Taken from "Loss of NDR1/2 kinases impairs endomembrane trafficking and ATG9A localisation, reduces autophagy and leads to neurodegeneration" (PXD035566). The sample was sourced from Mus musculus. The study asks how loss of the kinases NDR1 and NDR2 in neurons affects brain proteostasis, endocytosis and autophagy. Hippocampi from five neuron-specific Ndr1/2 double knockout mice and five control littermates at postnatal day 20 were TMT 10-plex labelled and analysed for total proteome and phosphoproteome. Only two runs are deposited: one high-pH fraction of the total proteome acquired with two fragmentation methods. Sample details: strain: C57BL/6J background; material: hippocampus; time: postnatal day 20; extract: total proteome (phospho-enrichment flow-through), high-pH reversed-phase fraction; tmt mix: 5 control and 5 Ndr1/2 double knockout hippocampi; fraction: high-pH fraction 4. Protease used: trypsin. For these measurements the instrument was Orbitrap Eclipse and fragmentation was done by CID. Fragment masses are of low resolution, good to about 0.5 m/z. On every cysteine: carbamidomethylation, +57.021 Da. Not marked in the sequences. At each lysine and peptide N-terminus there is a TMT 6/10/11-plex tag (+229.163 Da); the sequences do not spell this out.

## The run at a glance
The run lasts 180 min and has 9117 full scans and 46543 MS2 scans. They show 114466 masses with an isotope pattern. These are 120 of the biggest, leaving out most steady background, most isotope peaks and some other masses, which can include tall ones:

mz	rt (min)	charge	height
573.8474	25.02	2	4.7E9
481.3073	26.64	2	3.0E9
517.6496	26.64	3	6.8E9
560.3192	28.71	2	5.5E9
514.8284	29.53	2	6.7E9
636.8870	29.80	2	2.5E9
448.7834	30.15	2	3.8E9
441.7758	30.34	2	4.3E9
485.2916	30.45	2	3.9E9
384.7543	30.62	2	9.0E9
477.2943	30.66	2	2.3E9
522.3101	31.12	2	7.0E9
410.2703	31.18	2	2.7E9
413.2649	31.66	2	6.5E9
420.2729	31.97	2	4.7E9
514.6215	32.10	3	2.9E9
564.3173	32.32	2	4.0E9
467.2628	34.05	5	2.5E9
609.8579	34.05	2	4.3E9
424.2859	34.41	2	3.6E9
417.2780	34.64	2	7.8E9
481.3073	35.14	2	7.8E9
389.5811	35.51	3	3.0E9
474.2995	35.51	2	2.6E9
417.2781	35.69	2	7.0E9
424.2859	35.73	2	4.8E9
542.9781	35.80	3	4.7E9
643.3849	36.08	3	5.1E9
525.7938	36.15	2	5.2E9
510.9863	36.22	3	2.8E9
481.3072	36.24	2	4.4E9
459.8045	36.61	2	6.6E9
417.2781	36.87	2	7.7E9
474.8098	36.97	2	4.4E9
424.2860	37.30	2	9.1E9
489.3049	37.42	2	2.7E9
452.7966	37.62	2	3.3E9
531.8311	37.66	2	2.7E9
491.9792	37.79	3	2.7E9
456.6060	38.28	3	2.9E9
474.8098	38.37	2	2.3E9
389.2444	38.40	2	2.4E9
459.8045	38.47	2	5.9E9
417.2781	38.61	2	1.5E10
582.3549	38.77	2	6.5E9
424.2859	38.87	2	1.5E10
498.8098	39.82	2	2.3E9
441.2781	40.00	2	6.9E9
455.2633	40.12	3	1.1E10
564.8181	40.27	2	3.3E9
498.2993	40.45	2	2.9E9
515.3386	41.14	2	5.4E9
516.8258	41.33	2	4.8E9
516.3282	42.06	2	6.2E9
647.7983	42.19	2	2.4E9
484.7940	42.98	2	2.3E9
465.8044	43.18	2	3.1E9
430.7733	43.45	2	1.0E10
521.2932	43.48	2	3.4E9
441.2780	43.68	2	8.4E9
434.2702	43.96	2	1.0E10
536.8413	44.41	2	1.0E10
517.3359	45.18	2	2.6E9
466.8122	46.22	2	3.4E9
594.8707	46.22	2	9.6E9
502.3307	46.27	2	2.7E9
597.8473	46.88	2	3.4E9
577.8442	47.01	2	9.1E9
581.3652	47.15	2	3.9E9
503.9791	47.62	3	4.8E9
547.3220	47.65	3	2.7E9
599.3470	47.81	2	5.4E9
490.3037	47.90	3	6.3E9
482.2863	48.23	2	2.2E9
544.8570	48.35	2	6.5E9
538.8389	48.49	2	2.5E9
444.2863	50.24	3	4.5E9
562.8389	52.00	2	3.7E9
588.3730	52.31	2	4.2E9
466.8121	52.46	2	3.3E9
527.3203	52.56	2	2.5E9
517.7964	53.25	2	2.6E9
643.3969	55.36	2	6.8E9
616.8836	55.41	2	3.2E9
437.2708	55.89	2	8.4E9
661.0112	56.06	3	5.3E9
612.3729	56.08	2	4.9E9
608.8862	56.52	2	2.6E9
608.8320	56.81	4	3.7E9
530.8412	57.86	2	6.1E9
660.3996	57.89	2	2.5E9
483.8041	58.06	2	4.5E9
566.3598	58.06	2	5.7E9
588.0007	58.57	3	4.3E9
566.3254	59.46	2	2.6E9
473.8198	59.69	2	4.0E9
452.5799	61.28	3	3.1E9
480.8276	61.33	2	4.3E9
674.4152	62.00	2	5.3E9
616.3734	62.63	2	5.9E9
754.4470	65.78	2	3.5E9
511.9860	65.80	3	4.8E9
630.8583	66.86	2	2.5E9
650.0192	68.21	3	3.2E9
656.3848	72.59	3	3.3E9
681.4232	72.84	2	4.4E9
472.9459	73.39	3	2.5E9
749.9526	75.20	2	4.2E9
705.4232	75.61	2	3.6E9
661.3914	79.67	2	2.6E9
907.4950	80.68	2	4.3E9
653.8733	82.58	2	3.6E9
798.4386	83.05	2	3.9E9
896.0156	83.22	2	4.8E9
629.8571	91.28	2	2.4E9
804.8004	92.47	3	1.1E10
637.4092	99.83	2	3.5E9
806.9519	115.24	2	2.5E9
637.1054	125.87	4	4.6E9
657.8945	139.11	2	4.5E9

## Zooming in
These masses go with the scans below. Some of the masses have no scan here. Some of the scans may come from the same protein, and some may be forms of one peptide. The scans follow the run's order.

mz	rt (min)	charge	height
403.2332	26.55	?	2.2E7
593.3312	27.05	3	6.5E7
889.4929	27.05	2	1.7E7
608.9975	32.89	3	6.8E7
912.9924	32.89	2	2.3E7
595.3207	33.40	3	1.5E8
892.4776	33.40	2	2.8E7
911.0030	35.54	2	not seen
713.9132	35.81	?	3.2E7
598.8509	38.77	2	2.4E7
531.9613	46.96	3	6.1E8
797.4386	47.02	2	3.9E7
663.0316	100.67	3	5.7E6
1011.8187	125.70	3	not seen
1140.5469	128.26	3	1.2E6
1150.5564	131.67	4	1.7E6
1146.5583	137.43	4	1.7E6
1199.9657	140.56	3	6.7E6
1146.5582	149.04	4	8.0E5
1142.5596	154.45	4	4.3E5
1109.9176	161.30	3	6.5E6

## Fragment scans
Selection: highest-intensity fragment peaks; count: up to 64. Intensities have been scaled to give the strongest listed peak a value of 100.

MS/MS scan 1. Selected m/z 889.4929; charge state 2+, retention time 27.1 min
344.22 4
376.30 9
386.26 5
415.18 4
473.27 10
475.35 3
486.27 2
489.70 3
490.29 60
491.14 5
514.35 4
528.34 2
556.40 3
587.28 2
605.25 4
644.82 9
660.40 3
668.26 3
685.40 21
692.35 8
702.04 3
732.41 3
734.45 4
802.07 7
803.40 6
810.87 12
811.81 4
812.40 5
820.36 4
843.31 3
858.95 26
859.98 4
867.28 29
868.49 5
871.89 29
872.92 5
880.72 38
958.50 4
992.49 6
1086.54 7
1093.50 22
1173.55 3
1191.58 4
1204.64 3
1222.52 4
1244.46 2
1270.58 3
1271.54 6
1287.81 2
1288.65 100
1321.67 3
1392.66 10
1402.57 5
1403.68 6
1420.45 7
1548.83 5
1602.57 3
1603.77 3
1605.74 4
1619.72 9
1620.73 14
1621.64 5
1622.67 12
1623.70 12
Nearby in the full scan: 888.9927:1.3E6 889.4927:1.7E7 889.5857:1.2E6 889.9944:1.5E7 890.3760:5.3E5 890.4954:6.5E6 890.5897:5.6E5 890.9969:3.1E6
Call: RAVETTAQSDNK - very high
Source protein: V-type proton ATPase catalytic subunit A (Atp6v1a, P50516)
Annotated peaks:
ion	m/z
y(1)	376.30
b(1)	386.26
y(2)-NH3	473.27
y(2)	490.29
y(2)+i	491.14
a(3)	528.34
b(3)	556.40
y(3)	605.25
b(10)²⁺	644.82
b(4)	685.40
y(4)	692.35
y(5)-NH3	803.40
y(5)	820.36
precursor-H2O²⁺	880.72
b(7)	958.50
y(7)	992.49
b(8)	1086.54
y(8)	1093.50
b(9)	1173.55
y(9)-H2O	1204.64
y(9)	1222.52
b(10)-H2O	1270.58
b(10)-NH3	1271.54
b(10)	1288.65
y(10)	1321.67
y(11)	1392.66
b(11)	1402.57

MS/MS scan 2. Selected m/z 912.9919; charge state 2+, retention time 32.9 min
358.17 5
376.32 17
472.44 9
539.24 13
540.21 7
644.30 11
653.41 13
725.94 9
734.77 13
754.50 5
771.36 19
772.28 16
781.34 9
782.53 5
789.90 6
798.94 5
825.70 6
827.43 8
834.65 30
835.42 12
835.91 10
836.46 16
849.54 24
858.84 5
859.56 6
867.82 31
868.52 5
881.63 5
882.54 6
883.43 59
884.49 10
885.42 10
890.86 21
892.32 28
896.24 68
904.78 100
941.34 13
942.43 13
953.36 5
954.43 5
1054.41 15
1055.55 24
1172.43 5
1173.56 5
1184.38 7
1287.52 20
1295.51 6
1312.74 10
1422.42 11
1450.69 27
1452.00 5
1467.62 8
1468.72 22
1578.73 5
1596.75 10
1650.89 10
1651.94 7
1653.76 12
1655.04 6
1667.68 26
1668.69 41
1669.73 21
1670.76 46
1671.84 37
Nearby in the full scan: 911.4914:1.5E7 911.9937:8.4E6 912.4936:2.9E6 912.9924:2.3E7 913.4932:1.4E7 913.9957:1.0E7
Call: QRQEICQNYK - very high
Source protein: Annexin A6 (Anxa6, P14824)
Annotated peaks:
ion	m/z
y(1)	376.32
y(2)	539.24
y(3)	653.41
y(9)²⁺	734.77
b(4)-NH3	754.50
b(4)	771.36
y(4)	781.34
y(4)+i	782.53
precursor-NH3²⁺	904.78
y(5)	941.34
y(6)	1054.41
b(7)	1172.43
y(9)-NH3	1450.69
y(9)	1467.62

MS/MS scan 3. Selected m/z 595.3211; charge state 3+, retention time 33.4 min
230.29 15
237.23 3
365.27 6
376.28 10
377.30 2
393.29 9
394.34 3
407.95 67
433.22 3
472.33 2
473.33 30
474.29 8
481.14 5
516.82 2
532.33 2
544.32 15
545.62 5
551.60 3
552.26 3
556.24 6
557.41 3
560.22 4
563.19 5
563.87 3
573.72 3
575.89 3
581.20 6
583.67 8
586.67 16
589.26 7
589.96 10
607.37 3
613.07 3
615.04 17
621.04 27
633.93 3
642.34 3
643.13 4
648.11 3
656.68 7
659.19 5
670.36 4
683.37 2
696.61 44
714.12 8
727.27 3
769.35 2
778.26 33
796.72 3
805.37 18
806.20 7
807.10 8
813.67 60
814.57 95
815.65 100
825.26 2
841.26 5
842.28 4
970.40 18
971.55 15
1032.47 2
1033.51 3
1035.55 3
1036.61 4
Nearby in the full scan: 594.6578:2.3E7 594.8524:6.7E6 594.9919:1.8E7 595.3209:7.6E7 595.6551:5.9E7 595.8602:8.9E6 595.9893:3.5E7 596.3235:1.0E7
Call: YYGGGNEGGRAPK - very high
Source protein: Heterogeneous nuclear ribonucleoprotein L (Hnrnpl, Q8R081)
Annotated peaks:
ion	m/z
a(1)	365.27
y(1)	376.28
y(1)+i	377.30
b(1)	393.29
b(1)+i	394.34
y(6)²⁺	407.95
y(7)²⁺	472.33
y(2)	473.33
y(2)+i	474.29
y(3)	544.32
b(2)	556.24
b(2)+i	557.41
y(10)²⁺	586.67
y(11)²⁺	615.04
b(10)²⁺	621.04
b(4)	670.36
y(12)²⁺	696.61
b(5)	727.27
y(6)	814.57
b(6)	841.26
b(7)	970.40

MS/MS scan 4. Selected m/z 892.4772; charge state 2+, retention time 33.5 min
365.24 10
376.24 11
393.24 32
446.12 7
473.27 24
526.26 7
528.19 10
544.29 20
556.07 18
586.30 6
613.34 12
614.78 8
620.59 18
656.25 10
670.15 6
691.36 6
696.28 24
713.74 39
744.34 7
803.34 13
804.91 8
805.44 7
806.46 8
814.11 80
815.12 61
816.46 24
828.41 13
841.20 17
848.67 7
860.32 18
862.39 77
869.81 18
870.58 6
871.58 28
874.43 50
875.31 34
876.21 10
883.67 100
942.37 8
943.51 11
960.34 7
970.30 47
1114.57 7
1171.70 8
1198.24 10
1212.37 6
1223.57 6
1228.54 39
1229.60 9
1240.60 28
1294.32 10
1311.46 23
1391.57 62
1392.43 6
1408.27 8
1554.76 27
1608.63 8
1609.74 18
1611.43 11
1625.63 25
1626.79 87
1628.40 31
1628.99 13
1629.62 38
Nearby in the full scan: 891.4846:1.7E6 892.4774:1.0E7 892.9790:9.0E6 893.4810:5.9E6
Same neutral mass as scan 3, at another charge and at about the same time. Recurring here: that scan's b(6), b(7), y(1), y(2), y(3), y(10)²⁺, y(11)²⁺ and y(12)²⁺.
Call: YYGGGNEGGRAPK - very high
Source protein: Heterogeneous nuclear ribonucleoprotein L (Hnrnpl, Q8R081)
Annotated peaks:
ion	m/z
a(1)	365.24
y(1)	376.24
b(1)	393.24
y(2)	473.27
y(3)-H2O	526.26
a(2)	528.19
y(3)	544.29
b(2)	556.07
y(10)²⁺	586.30
b(3)	613.34
y(11)²⁺	614.78
b(11)²⁺	656.25
b(4)	670.15
y(12)²⁺	696.28
b(6)	841.20
precursor-H2O²⁺	883.67
a(7)	942.37
y(7)	943.51
b(7)	970.30
y(9)	1114.57
y(10)	1171.70
b(10)-NH3	1223.57
y(11)	1228.54
y(11)+i	1229.60
b(10)	1240.60
b(11)	1311.46
y(12)	1391.57
y(12)+i	1392.43

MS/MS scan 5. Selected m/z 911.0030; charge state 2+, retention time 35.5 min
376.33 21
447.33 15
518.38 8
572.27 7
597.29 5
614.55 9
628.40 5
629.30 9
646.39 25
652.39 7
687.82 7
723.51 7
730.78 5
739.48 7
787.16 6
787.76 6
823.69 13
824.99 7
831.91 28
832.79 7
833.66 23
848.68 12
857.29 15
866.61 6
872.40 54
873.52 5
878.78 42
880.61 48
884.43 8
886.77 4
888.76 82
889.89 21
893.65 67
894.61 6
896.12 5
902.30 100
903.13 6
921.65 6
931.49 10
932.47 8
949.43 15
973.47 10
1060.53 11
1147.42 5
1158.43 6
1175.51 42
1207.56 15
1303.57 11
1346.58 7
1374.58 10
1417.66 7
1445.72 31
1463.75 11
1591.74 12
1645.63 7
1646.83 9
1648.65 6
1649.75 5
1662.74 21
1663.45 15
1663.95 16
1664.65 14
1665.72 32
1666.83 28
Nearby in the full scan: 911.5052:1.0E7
Call: NNRFSTPEQAAK - very high
Source protein: Heterogeneous nuclear ribonucleoprotein L (Hnrnpl, Q8R081)
Annotated peaks:
ion	m/z
y(1)	376.33
y(2)	447.33
y(3)	518.38
b(3)-NH3	597.29
y(4)-H2O	628.40
y(4)-NH3	629.30
y(4)	646.39
b(9)²⁺	652.39
b(10)²⁺	687.82
b(11)²⁺	723.51
y(11)²⁺	739.48
y(6)	872.40
y(6)+i	873.52
precursor-H2O²⁺	902.30
b(6)-H2O	931.49
b(6)	949.43
y(7)	973.47
y(8)	1060.53
b(8)-NH3	1158.43
b(8)	1175.51
y(9)	1207.56
b(9)	1303.57
b(10)	1374.58
a(11)	1417.66
b(11)	1445.72

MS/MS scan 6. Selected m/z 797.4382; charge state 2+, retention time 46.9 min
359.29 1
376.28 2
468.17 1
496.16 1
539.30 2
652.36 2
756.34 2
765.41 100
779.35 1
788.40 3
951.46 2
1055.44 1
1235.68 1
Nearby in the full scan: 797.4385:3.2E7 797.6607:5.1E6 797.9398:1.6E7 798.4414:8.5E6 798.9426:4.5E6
Call: EHM[+15.9949]GEILYK - very high
Source protein: V-type proton ATPase catalytic subunit A (Atp6v1a, P50516)
Annotated peaks:
ion	m/z
y(1)	376.28
a(2)	468.17
y(2)	539.30
y(3)	652.36
y(4)	765.41
precursor-H2O²⁺	788.40
b(7)	1055.44

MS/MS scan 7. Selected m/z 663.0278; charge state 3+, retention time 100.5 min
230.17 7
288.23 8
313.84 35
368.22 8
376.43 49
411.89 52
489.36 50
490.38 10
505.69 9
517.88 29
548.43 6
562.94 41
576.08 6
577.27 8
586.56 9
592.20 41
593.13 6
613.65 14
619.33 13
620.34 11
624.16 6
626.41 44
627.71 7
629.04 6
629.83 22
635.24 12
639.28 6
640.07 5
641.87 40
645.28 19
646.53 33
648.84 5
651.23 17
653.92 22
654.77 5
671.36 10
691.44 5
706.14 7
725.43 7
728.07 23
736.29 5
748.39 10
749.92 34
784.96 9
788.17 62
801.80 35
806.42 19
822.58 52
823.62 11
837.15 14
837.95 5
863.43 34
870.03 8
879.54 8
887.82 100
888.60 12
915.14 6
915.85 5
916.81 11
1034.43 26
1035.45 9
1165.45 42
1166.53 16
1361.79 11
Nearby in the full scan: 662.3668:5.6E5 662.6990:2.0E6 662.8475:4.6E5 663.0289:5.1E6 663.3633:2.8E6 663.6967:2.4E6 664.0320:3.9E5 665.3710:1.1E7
Call: LFQ[+0.9840]EDNGMPVHLK - very high
Source protein: Cytochrome c oxidase subunit 7A2, mitochondrial (Cox7a2, P48771)
Annotated peaks:
ion	m/z
y(3)²⁺	313.84
y(1)	376.43
y(5)²⁺	411.89
y(2)	489.36
y(7)²⁺	505.69
b(7)²⁺	517.88
y(8)²⁺	562.94
b(3)	619.33
y(3)	626.41
y(4)	725.43
b(4)	748.39
b(12)²⁺	806.42
y(5)	822.58
y(5)+i	823.62
b(5)	863.43
b(7)	1034.43
b(7)+i	1035.45
b(8)	1165.45
b(8)+i	1166.53
b(10)	1361.79

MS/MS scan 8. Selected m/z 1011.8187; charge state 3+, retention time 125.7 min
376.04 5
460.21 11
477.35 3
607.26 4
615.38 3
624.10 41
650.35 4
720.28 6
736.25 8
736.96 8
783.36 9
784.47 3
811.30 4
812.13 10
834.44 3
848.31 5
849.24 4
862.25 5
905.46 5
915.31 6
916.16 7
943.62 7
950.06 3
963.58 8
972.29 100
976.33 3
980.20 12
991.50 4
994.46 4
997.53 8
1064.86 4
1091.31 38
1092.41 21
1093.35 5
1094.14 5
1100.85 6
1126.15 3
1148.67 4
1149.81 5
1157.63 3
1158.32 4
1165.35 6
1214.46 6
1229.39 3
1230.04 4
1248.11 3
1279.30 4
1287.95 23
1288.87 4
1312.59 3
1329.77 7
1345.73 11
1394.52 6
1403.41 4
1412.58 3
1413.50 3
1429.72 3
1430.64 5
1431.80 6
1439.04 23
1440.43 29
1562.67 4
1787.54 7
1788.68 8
Call: DDFLQQN[+0.9840]GYTPYDRFCPFYK - very high
Source protein: V-type proton ATPase catalytic subunit A (Atp6v1a, P50516)
Annotated peaks:
ion	m/z
y(1)	376.04
b(2)	460.21
b(3)	607.26
y(7)²⁺	624.10
b(4)	720.28
y(4)	783.36
y(4)+i	784.47
y(10)²⁺	811.30
b(5)	848.31
b(14)²⁺ or y(13)²⁺	972.29
b(6)	976.33
b(7)	1091.31
b(7)+i	1092.41
b(16)²⁺	1126.15
y(16)²⁺	1157.63
b(18)²⁺	1248.11
y(18)²⁺	1287.95
b(19)²⁺	1329.77
b(10)-H2O	1394.52
b(10)	1412.58
b(10)+i	1413.50
b(13)	1787.54
b(13)+i	1788.68

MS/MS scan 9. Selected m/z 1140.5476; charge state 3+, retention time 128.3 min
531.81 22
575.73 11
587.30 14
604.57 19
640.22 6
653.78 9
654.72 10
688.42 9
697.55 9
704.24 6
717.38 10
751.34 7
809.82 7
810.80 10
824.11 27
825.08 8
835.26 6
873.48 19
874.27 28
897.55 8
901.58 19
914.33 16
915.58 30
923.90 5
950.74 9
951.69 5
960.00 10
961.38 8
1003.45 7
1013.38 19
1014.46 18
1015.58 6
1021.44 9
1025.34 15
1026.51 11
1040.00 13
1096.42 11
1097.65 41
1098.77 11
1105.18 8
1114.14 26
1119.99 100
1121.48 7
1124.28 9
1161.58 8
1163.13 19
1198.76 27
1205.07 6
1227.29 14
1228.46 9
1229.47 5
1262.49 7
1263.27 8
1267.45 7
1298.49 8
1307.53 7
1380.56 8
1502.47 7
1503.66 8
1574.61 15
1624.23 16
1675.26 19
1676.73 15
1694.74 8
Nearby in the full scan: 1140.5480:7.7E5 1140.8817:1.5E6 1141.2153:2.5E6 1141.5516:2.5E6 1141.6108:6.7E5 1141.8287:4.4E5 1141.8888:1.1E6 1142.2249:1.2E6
Call: ESTFGYVHGVSGPVVTACDMAGAAM[+15.9949]YELVR - very high
Source protein: V-type proton ATPase catalytic subunit A (Atp6v1a, P50516)
Annotated peaks:
ion	m/z
b(8)²⁺	575.73
b(9)²⁺	604.57
b(10)²⁺	653.78
b(11)²⁺	697.55
b(5)	751.34
b(14)²⁺	824.11
b(15)²⁺	873.48
y(7)	897.55
b(6)	914.33
b(16)²⁺	923.90
b(17)²⁺	960.00
b(7)	1013.38
y(9)	1025.34
y(9)+i	1026.51
b(18)²⁺	1040.00
y(10)	1096.42
y(11)	1227.29
y(11)+i	1228.46
b(23)²⁺	1262.49
y(13)	1502.47

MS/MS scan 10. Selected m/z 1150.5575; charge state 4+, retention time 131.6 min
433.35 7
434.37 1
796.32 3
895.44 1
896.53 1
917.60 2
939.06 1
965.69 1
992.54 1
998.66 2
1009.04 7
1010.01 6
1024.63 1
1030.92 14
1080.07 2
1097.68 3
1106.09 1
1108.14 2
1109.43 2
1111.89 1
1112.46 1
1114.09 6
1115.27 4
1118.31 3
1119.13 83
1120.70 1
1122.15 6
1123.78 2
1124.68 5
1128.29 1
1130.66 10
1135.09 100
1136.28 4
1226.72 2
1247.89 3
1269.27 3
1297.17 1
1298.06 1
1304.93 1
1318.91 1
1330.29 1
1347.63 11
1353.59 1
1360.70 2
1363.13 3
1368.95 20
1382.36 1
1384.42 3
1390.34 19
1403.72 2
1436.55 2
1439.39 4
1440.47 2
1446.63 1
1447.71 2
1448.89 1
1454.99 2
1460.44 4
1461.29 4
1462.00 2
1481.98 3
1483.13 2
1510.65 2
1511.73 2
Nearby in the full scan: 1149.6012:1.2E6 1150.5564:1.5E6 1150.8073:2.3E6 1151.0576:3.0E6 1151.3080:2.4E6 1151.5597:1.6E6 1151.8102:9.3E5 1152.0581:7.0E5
Call: YSNSDVIIYVGCGERGNEM[+15.9949]SEVLRDFPELTM[+15.9949]EVDGK - high
Source protein: V-type proton ATPase catalytic subunit A (Atp6v1a, P50516)
Annotated peaks:
ion	m/z
y(2)	433.35
y(2)+i	434.37
b(5)	796.32
b(25)³⁺	1030.92
b(18)²⁺	1122.15

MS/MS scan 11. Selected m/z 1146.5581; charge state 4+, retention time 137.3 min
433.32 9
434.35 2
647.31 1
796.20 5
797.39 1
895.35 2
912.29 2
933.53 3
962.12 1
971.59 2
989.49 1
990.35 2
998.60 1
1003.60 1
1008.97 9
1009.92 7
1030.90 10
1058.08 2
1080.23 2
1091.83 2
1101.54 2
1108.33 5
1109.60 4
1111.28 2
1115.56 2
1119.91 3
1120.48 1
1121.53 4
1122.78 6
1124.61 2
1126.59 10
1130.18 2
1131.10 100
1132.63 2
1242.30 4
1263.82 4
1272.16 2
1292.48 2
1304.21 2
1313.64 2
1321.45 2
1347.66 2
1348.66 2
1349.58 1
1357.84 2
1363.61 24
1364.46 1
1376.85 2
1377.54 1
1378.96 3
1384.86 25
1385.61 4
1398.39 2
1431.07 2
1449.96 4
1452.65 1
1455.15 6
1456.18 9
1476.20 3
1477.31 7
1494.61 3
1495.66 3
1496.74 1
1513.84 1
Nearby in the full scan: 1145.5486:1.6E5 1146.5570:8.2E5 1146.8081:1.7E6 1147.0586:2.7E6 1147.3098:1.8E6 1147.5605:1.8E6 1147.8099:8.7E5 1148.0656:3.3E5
Relative to scan 10, the neutral mass is about 16.00 Da lighter. Shared peaks include that scan's b(5), b(25)³⁺ and y(2).
Call: YSNSDVIIYVGCGERGNEM[+15.9949]SEVLRDFPELTMEVDGK - low or YSNSDVIIYVGCGERGNEMSEVLRDFPELTM[+15.9949]EVDGK - very low
The fragments leave the site open.
Source protein: V-type proton ATPase catalytic subunit A (Atp6v1a, P50516)
Annotated peaks for the leading candidate:
ion	m/z
y(2)	433.32
y(2)+i	434.35
b(5)	796.20
b(5)+i	797.39
b(25)³⁺	1030.90
y(20)²⁺	1292.48
y(10)	1347.66
y(10)+i	1348.66
y(11)	1494.61
y(11)+i	1495.66

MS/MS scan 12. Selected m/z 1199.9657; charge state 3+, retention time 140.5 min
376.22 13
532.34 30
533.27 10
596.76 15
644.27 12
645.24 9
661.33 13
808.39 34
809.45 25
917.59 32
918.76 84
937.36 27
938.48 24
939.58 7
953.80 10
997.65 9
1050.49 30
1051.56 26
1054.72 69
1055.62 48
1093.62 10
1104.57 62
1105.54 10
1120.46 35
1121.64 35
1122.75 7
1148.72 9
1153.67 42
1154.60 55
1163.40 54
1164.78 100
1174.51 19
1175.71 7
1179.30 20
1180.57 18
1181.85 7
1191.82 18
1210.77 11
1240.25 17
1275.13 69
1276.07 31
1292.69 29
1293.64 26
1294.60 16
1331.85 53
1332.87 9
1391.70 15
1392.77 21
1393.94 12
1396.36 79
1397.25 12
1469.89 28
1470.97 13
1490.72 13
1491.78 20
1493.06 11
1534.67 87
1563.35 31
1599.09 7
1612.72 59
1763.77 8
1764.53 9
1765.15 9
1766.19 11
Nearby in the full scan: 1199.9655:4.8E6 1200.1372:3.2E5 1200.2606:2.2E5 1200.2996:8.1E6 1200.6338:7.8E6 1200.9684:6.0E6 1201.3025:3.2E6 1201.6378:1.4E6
Call: NRGSVTYIAPPGNYDASDVVLELEFEGVK - very high
Source protein: V-type proton ATPase catalytic subunit A (Atp6v1a, P50516)
Annotated peaks:
ion	m/z
y(1)	376.22
y(3)	532.34
y(3)+i	533.27
b(9)²⁺	596.76
b(4)	644.27
y(4)	661.33
y(5)	808.39
b(15)²⁺	917.59
y(6)	937.36
b(16)²⁺	953.80
y(7)	1050.49
b(18)²⁺	1054.72
b(8)	1120.46
b(20)²⁺	1153.67
b(9)-NH3	1174.51
b(22)²⁺	1275.13
y(9)	1292.69
y(9)+i	1293.64
y(10)	1391.70
y(11)	1490.72
y(14)	1763.77

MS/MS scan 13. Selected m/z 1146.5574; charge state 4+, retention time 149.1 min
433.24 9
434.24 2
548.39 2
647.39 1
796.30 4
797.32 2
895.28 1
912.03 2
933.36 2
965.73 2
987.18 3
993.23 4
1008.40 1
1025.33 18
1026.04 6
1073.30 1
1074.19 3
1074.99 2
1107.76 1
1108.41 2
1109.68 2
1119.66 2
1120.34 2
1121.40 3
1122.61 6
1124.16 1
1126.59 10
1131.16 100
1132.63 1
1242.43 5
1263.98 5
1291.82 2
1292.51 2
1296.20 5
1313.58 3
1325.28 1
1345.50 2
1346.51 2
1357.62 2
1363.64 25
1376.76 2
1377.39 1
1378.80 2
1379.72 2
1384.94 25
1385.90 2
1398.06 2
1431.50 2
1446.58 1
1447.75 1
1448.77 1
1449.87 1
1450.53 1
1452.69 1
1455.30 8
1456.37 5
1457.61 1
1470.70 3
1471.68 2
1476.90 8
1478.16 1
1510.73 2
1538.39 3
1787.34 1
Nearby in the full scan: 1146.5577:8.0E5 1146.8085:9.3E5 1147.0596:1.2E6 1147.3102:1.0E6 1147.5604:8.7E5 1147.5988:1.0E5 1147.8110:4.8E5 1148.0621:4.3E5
Against scan 10, the neutral mass is about 16.00 Da lighter. Recurring here: scan 10's b(5) and y(2). Shifted by that mass, divided by the ion's charge: that scan's b(25)³⁺ to 1025.33.
Call: YSNSDVIIYVGCGERGNEMSEVLRDFPELTM[+15.9949]EVDGK - high
Source protein: V-type proton ATPase catalytic subunit A (Atp6v1a, P50516)
Annotated peaks:
ion	m/z
y(2)	433.24
y(2)+i	434.24
b(5)	796.30
b(5)+i	797.32
b(25)³⁺	1025.33
b(26)³⁺	1074.19
y(8)-H2O	1119.66
b(8)	1121.40
y(10)	1363.64
b(24)-H2O²⁺	1470.70
y(11)	1510.73

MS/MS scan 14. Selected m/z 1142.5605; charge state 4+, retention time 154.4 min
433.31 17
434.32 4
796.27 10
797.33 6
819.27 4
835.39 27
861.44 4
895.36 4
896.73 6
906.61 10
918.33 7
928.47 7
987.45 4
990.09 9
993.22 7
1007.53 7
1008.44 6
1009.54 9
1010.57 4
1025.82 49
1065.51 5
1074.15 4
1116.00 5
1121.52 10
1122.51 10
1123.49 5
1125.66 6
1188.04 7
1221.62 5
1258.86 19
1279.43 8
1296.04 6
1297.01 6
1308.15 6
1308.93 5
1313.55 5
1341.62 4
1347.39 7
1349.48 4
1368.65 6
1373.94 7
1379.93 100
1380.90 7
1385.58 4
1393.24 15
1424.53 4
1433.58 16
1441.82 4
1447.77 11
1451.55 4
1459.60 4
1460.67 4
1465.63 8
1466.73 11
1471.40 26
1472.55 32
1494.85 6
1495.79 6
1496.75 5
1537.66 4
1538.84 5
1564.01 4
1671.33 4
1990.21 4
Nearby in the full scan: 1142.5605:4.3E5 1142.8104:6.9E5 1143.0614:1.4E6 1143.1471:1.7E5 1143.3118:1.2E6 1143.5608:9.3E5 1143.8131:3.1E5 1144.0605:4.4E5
Against scan 13, this peptide measures about 15.99 Da lighter. The peaks in common include that scan's b(5) and y(2). Moved by the same mass: that scan's y(11) to 1494.85.
Call: YSNSDVIIYVGCGERGNEMSEVLRDFPELTMEVDGK - high
Source protein: V-type proton ATPase catalytic subunit A (Atp6v1a, P50516)
Annotated peaks:
ion	m/z
y(2)	433.31
y(2)+i	434.32
b(5)	796.27
b(5)+i	797.33
b(6)	895.36
y(8) or b(8)	1121.52
b(31)-H2O³⁺ or b(31)-NH3³⁺	1258.86
y(11)	1494.85
y(11)+i	1495.79

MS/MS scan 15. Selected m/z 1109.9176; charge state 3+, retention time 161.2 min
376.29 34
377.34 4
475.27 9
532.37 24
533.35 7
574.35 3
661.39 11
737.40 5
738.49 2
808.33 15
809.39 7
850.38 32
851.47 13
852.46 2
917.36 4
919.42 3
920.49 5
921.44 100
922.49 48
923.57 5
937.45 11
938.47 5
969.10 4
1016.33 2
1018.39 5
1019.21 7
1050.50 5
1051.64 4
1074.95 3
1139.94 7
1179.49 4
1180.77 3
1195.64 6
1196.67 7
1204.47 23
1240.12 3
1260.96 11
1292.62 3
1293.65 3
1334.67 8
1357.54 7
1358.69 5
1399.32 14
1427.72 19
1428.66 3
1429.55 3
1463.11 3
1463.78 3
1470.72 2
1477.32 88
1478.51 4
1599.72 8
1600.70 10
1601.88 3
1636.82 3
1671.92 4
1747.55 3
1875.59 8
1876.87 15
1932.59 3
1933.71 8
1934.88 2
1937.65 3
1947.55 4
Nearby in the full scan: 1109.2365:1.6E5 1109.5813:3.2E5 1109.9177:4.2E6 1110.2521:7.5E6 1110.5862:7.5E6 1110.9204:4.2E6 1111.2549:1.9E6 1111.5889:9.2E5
Relative to scan 12, the neutral mass is about 270.14 Da lighter. Shared peaks include scan 12's y(1), y(3), y(4), y(5), y(6), y(7) and y(9). Shifted by that mass: that scan's b(8) to 850.38 (b(6) here).
Call: GSVTYIAPPGNYDASDVVLELEFEGVK - very high
Source protein: V-type proton ATPase catalytic subunit A (Atp6v1a, P50516)
Annotated peaks:
ion	m/z
y(1)	376.29
y(1)+i	377.34
y(2)	475.27
y(3)	532.37
y(3)+i	533.35
b(4)	574.35
y(4)	661.39
b(5)	737.40
b(5)+i	738.49
y(5)	808.33
b(6)	850.38
b(6)+i	851.47
y(6)-NH3	920.49
b(7)	921.44
b(7)+i	922.49
y(6)	937.45
y(6)+i	938.47
b(17)²⁺	969.10
y(7)	1050.50
y(7)+i	1051.64
b(19)²⁺	1074.95
y(8)	1179.49
y(20)²⁺	1204.47
b(22)²⁺	1260.96
y(9)	1292.62
y(9)+i	1293.65
b(23)²⁺	1334.67

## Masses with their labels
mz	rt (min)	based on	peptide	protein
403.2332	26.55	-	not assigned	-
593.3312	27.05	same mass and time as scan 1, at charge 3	RAVETTAQSDNK	Atp6v1a
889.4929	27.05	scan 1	RAVETTAQSDNK	Atp6v1a
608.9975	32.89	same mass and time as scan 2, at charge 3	QRQEICQNYK	Anxa6
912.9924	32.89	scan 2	QRQEICQNYK	Anxa6
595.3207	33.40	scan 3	YYGGGNEGGRAPK	Hnrnpl
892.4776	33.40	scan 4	YYGGGNEGGRAPK	Hnrnpl
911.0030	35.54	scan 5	NNRFSTPEQAAK	Hnrnpl
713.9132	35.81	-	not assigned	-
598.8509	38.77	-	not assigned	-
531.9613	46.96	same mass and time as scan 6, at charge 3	EHM[+15.9949]GEILYK	Atp6v1a
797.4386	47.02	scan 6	EHM[+15.9949]GEILYK	Atp6v1a
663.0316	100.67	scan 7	LFQ[+0.9840]EDNGMPVHLK	Cox7a2
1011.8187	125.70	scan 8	DDFLQQN[+0.9840]GYTPYDRFCPFYK	Atp6v1a
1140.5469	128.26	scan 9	ESTFGYVHGVSGPVVTACDMAGAAM[+15.9949]YELVR	Atp6v1a
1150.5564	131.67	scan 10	YSNSDVIIYVGCGERGNEM[+15.9949]SEVLRDFPELTM[+15.9949]EVDGK	Atp6v1a
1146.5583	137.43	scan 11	YSNSDVIIYVGCGERGNEM[+15.9949]SEVLRDFPELTMEVDGK (site uncertain)	Atp6v1a
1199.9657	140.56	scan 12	NRGSVTYIAPPGNYDASDVVLELEFEGVK	Atp6v1a
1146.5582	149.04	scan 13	YSNSDVIIYVGCGERGNEMSEVLRDFPELTM[+15.9949]EVDGK	Atp6v1a
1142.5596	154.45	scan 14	YSNSDVIIYVGCGERGNEMSEVLRDFPELTMEVDGK	Atp6v1a
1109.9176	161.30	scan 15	GSVTYIAPPGNYDASDVVLELEFEGVK	Atp6v1a

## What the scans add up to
- Scans 1, 6, 8, 9, 10, 11, 12, 13, 14 and 15: 7 peptides of V-type proton ATPase catalytic subunit A (Atp6v1a, P50516). These scans cover residues 15-44, 172-200, 266-301, 517-536, 553-564 and 572-580 of its 617 residues.
- Scans 3, 4 and 5: 2 peptides of Heterogeneous nuclear ribonucleoprotein L (Hnrnpl, Q8R081). These scans cover residues 47-59 and 479-490 of its 586 residues.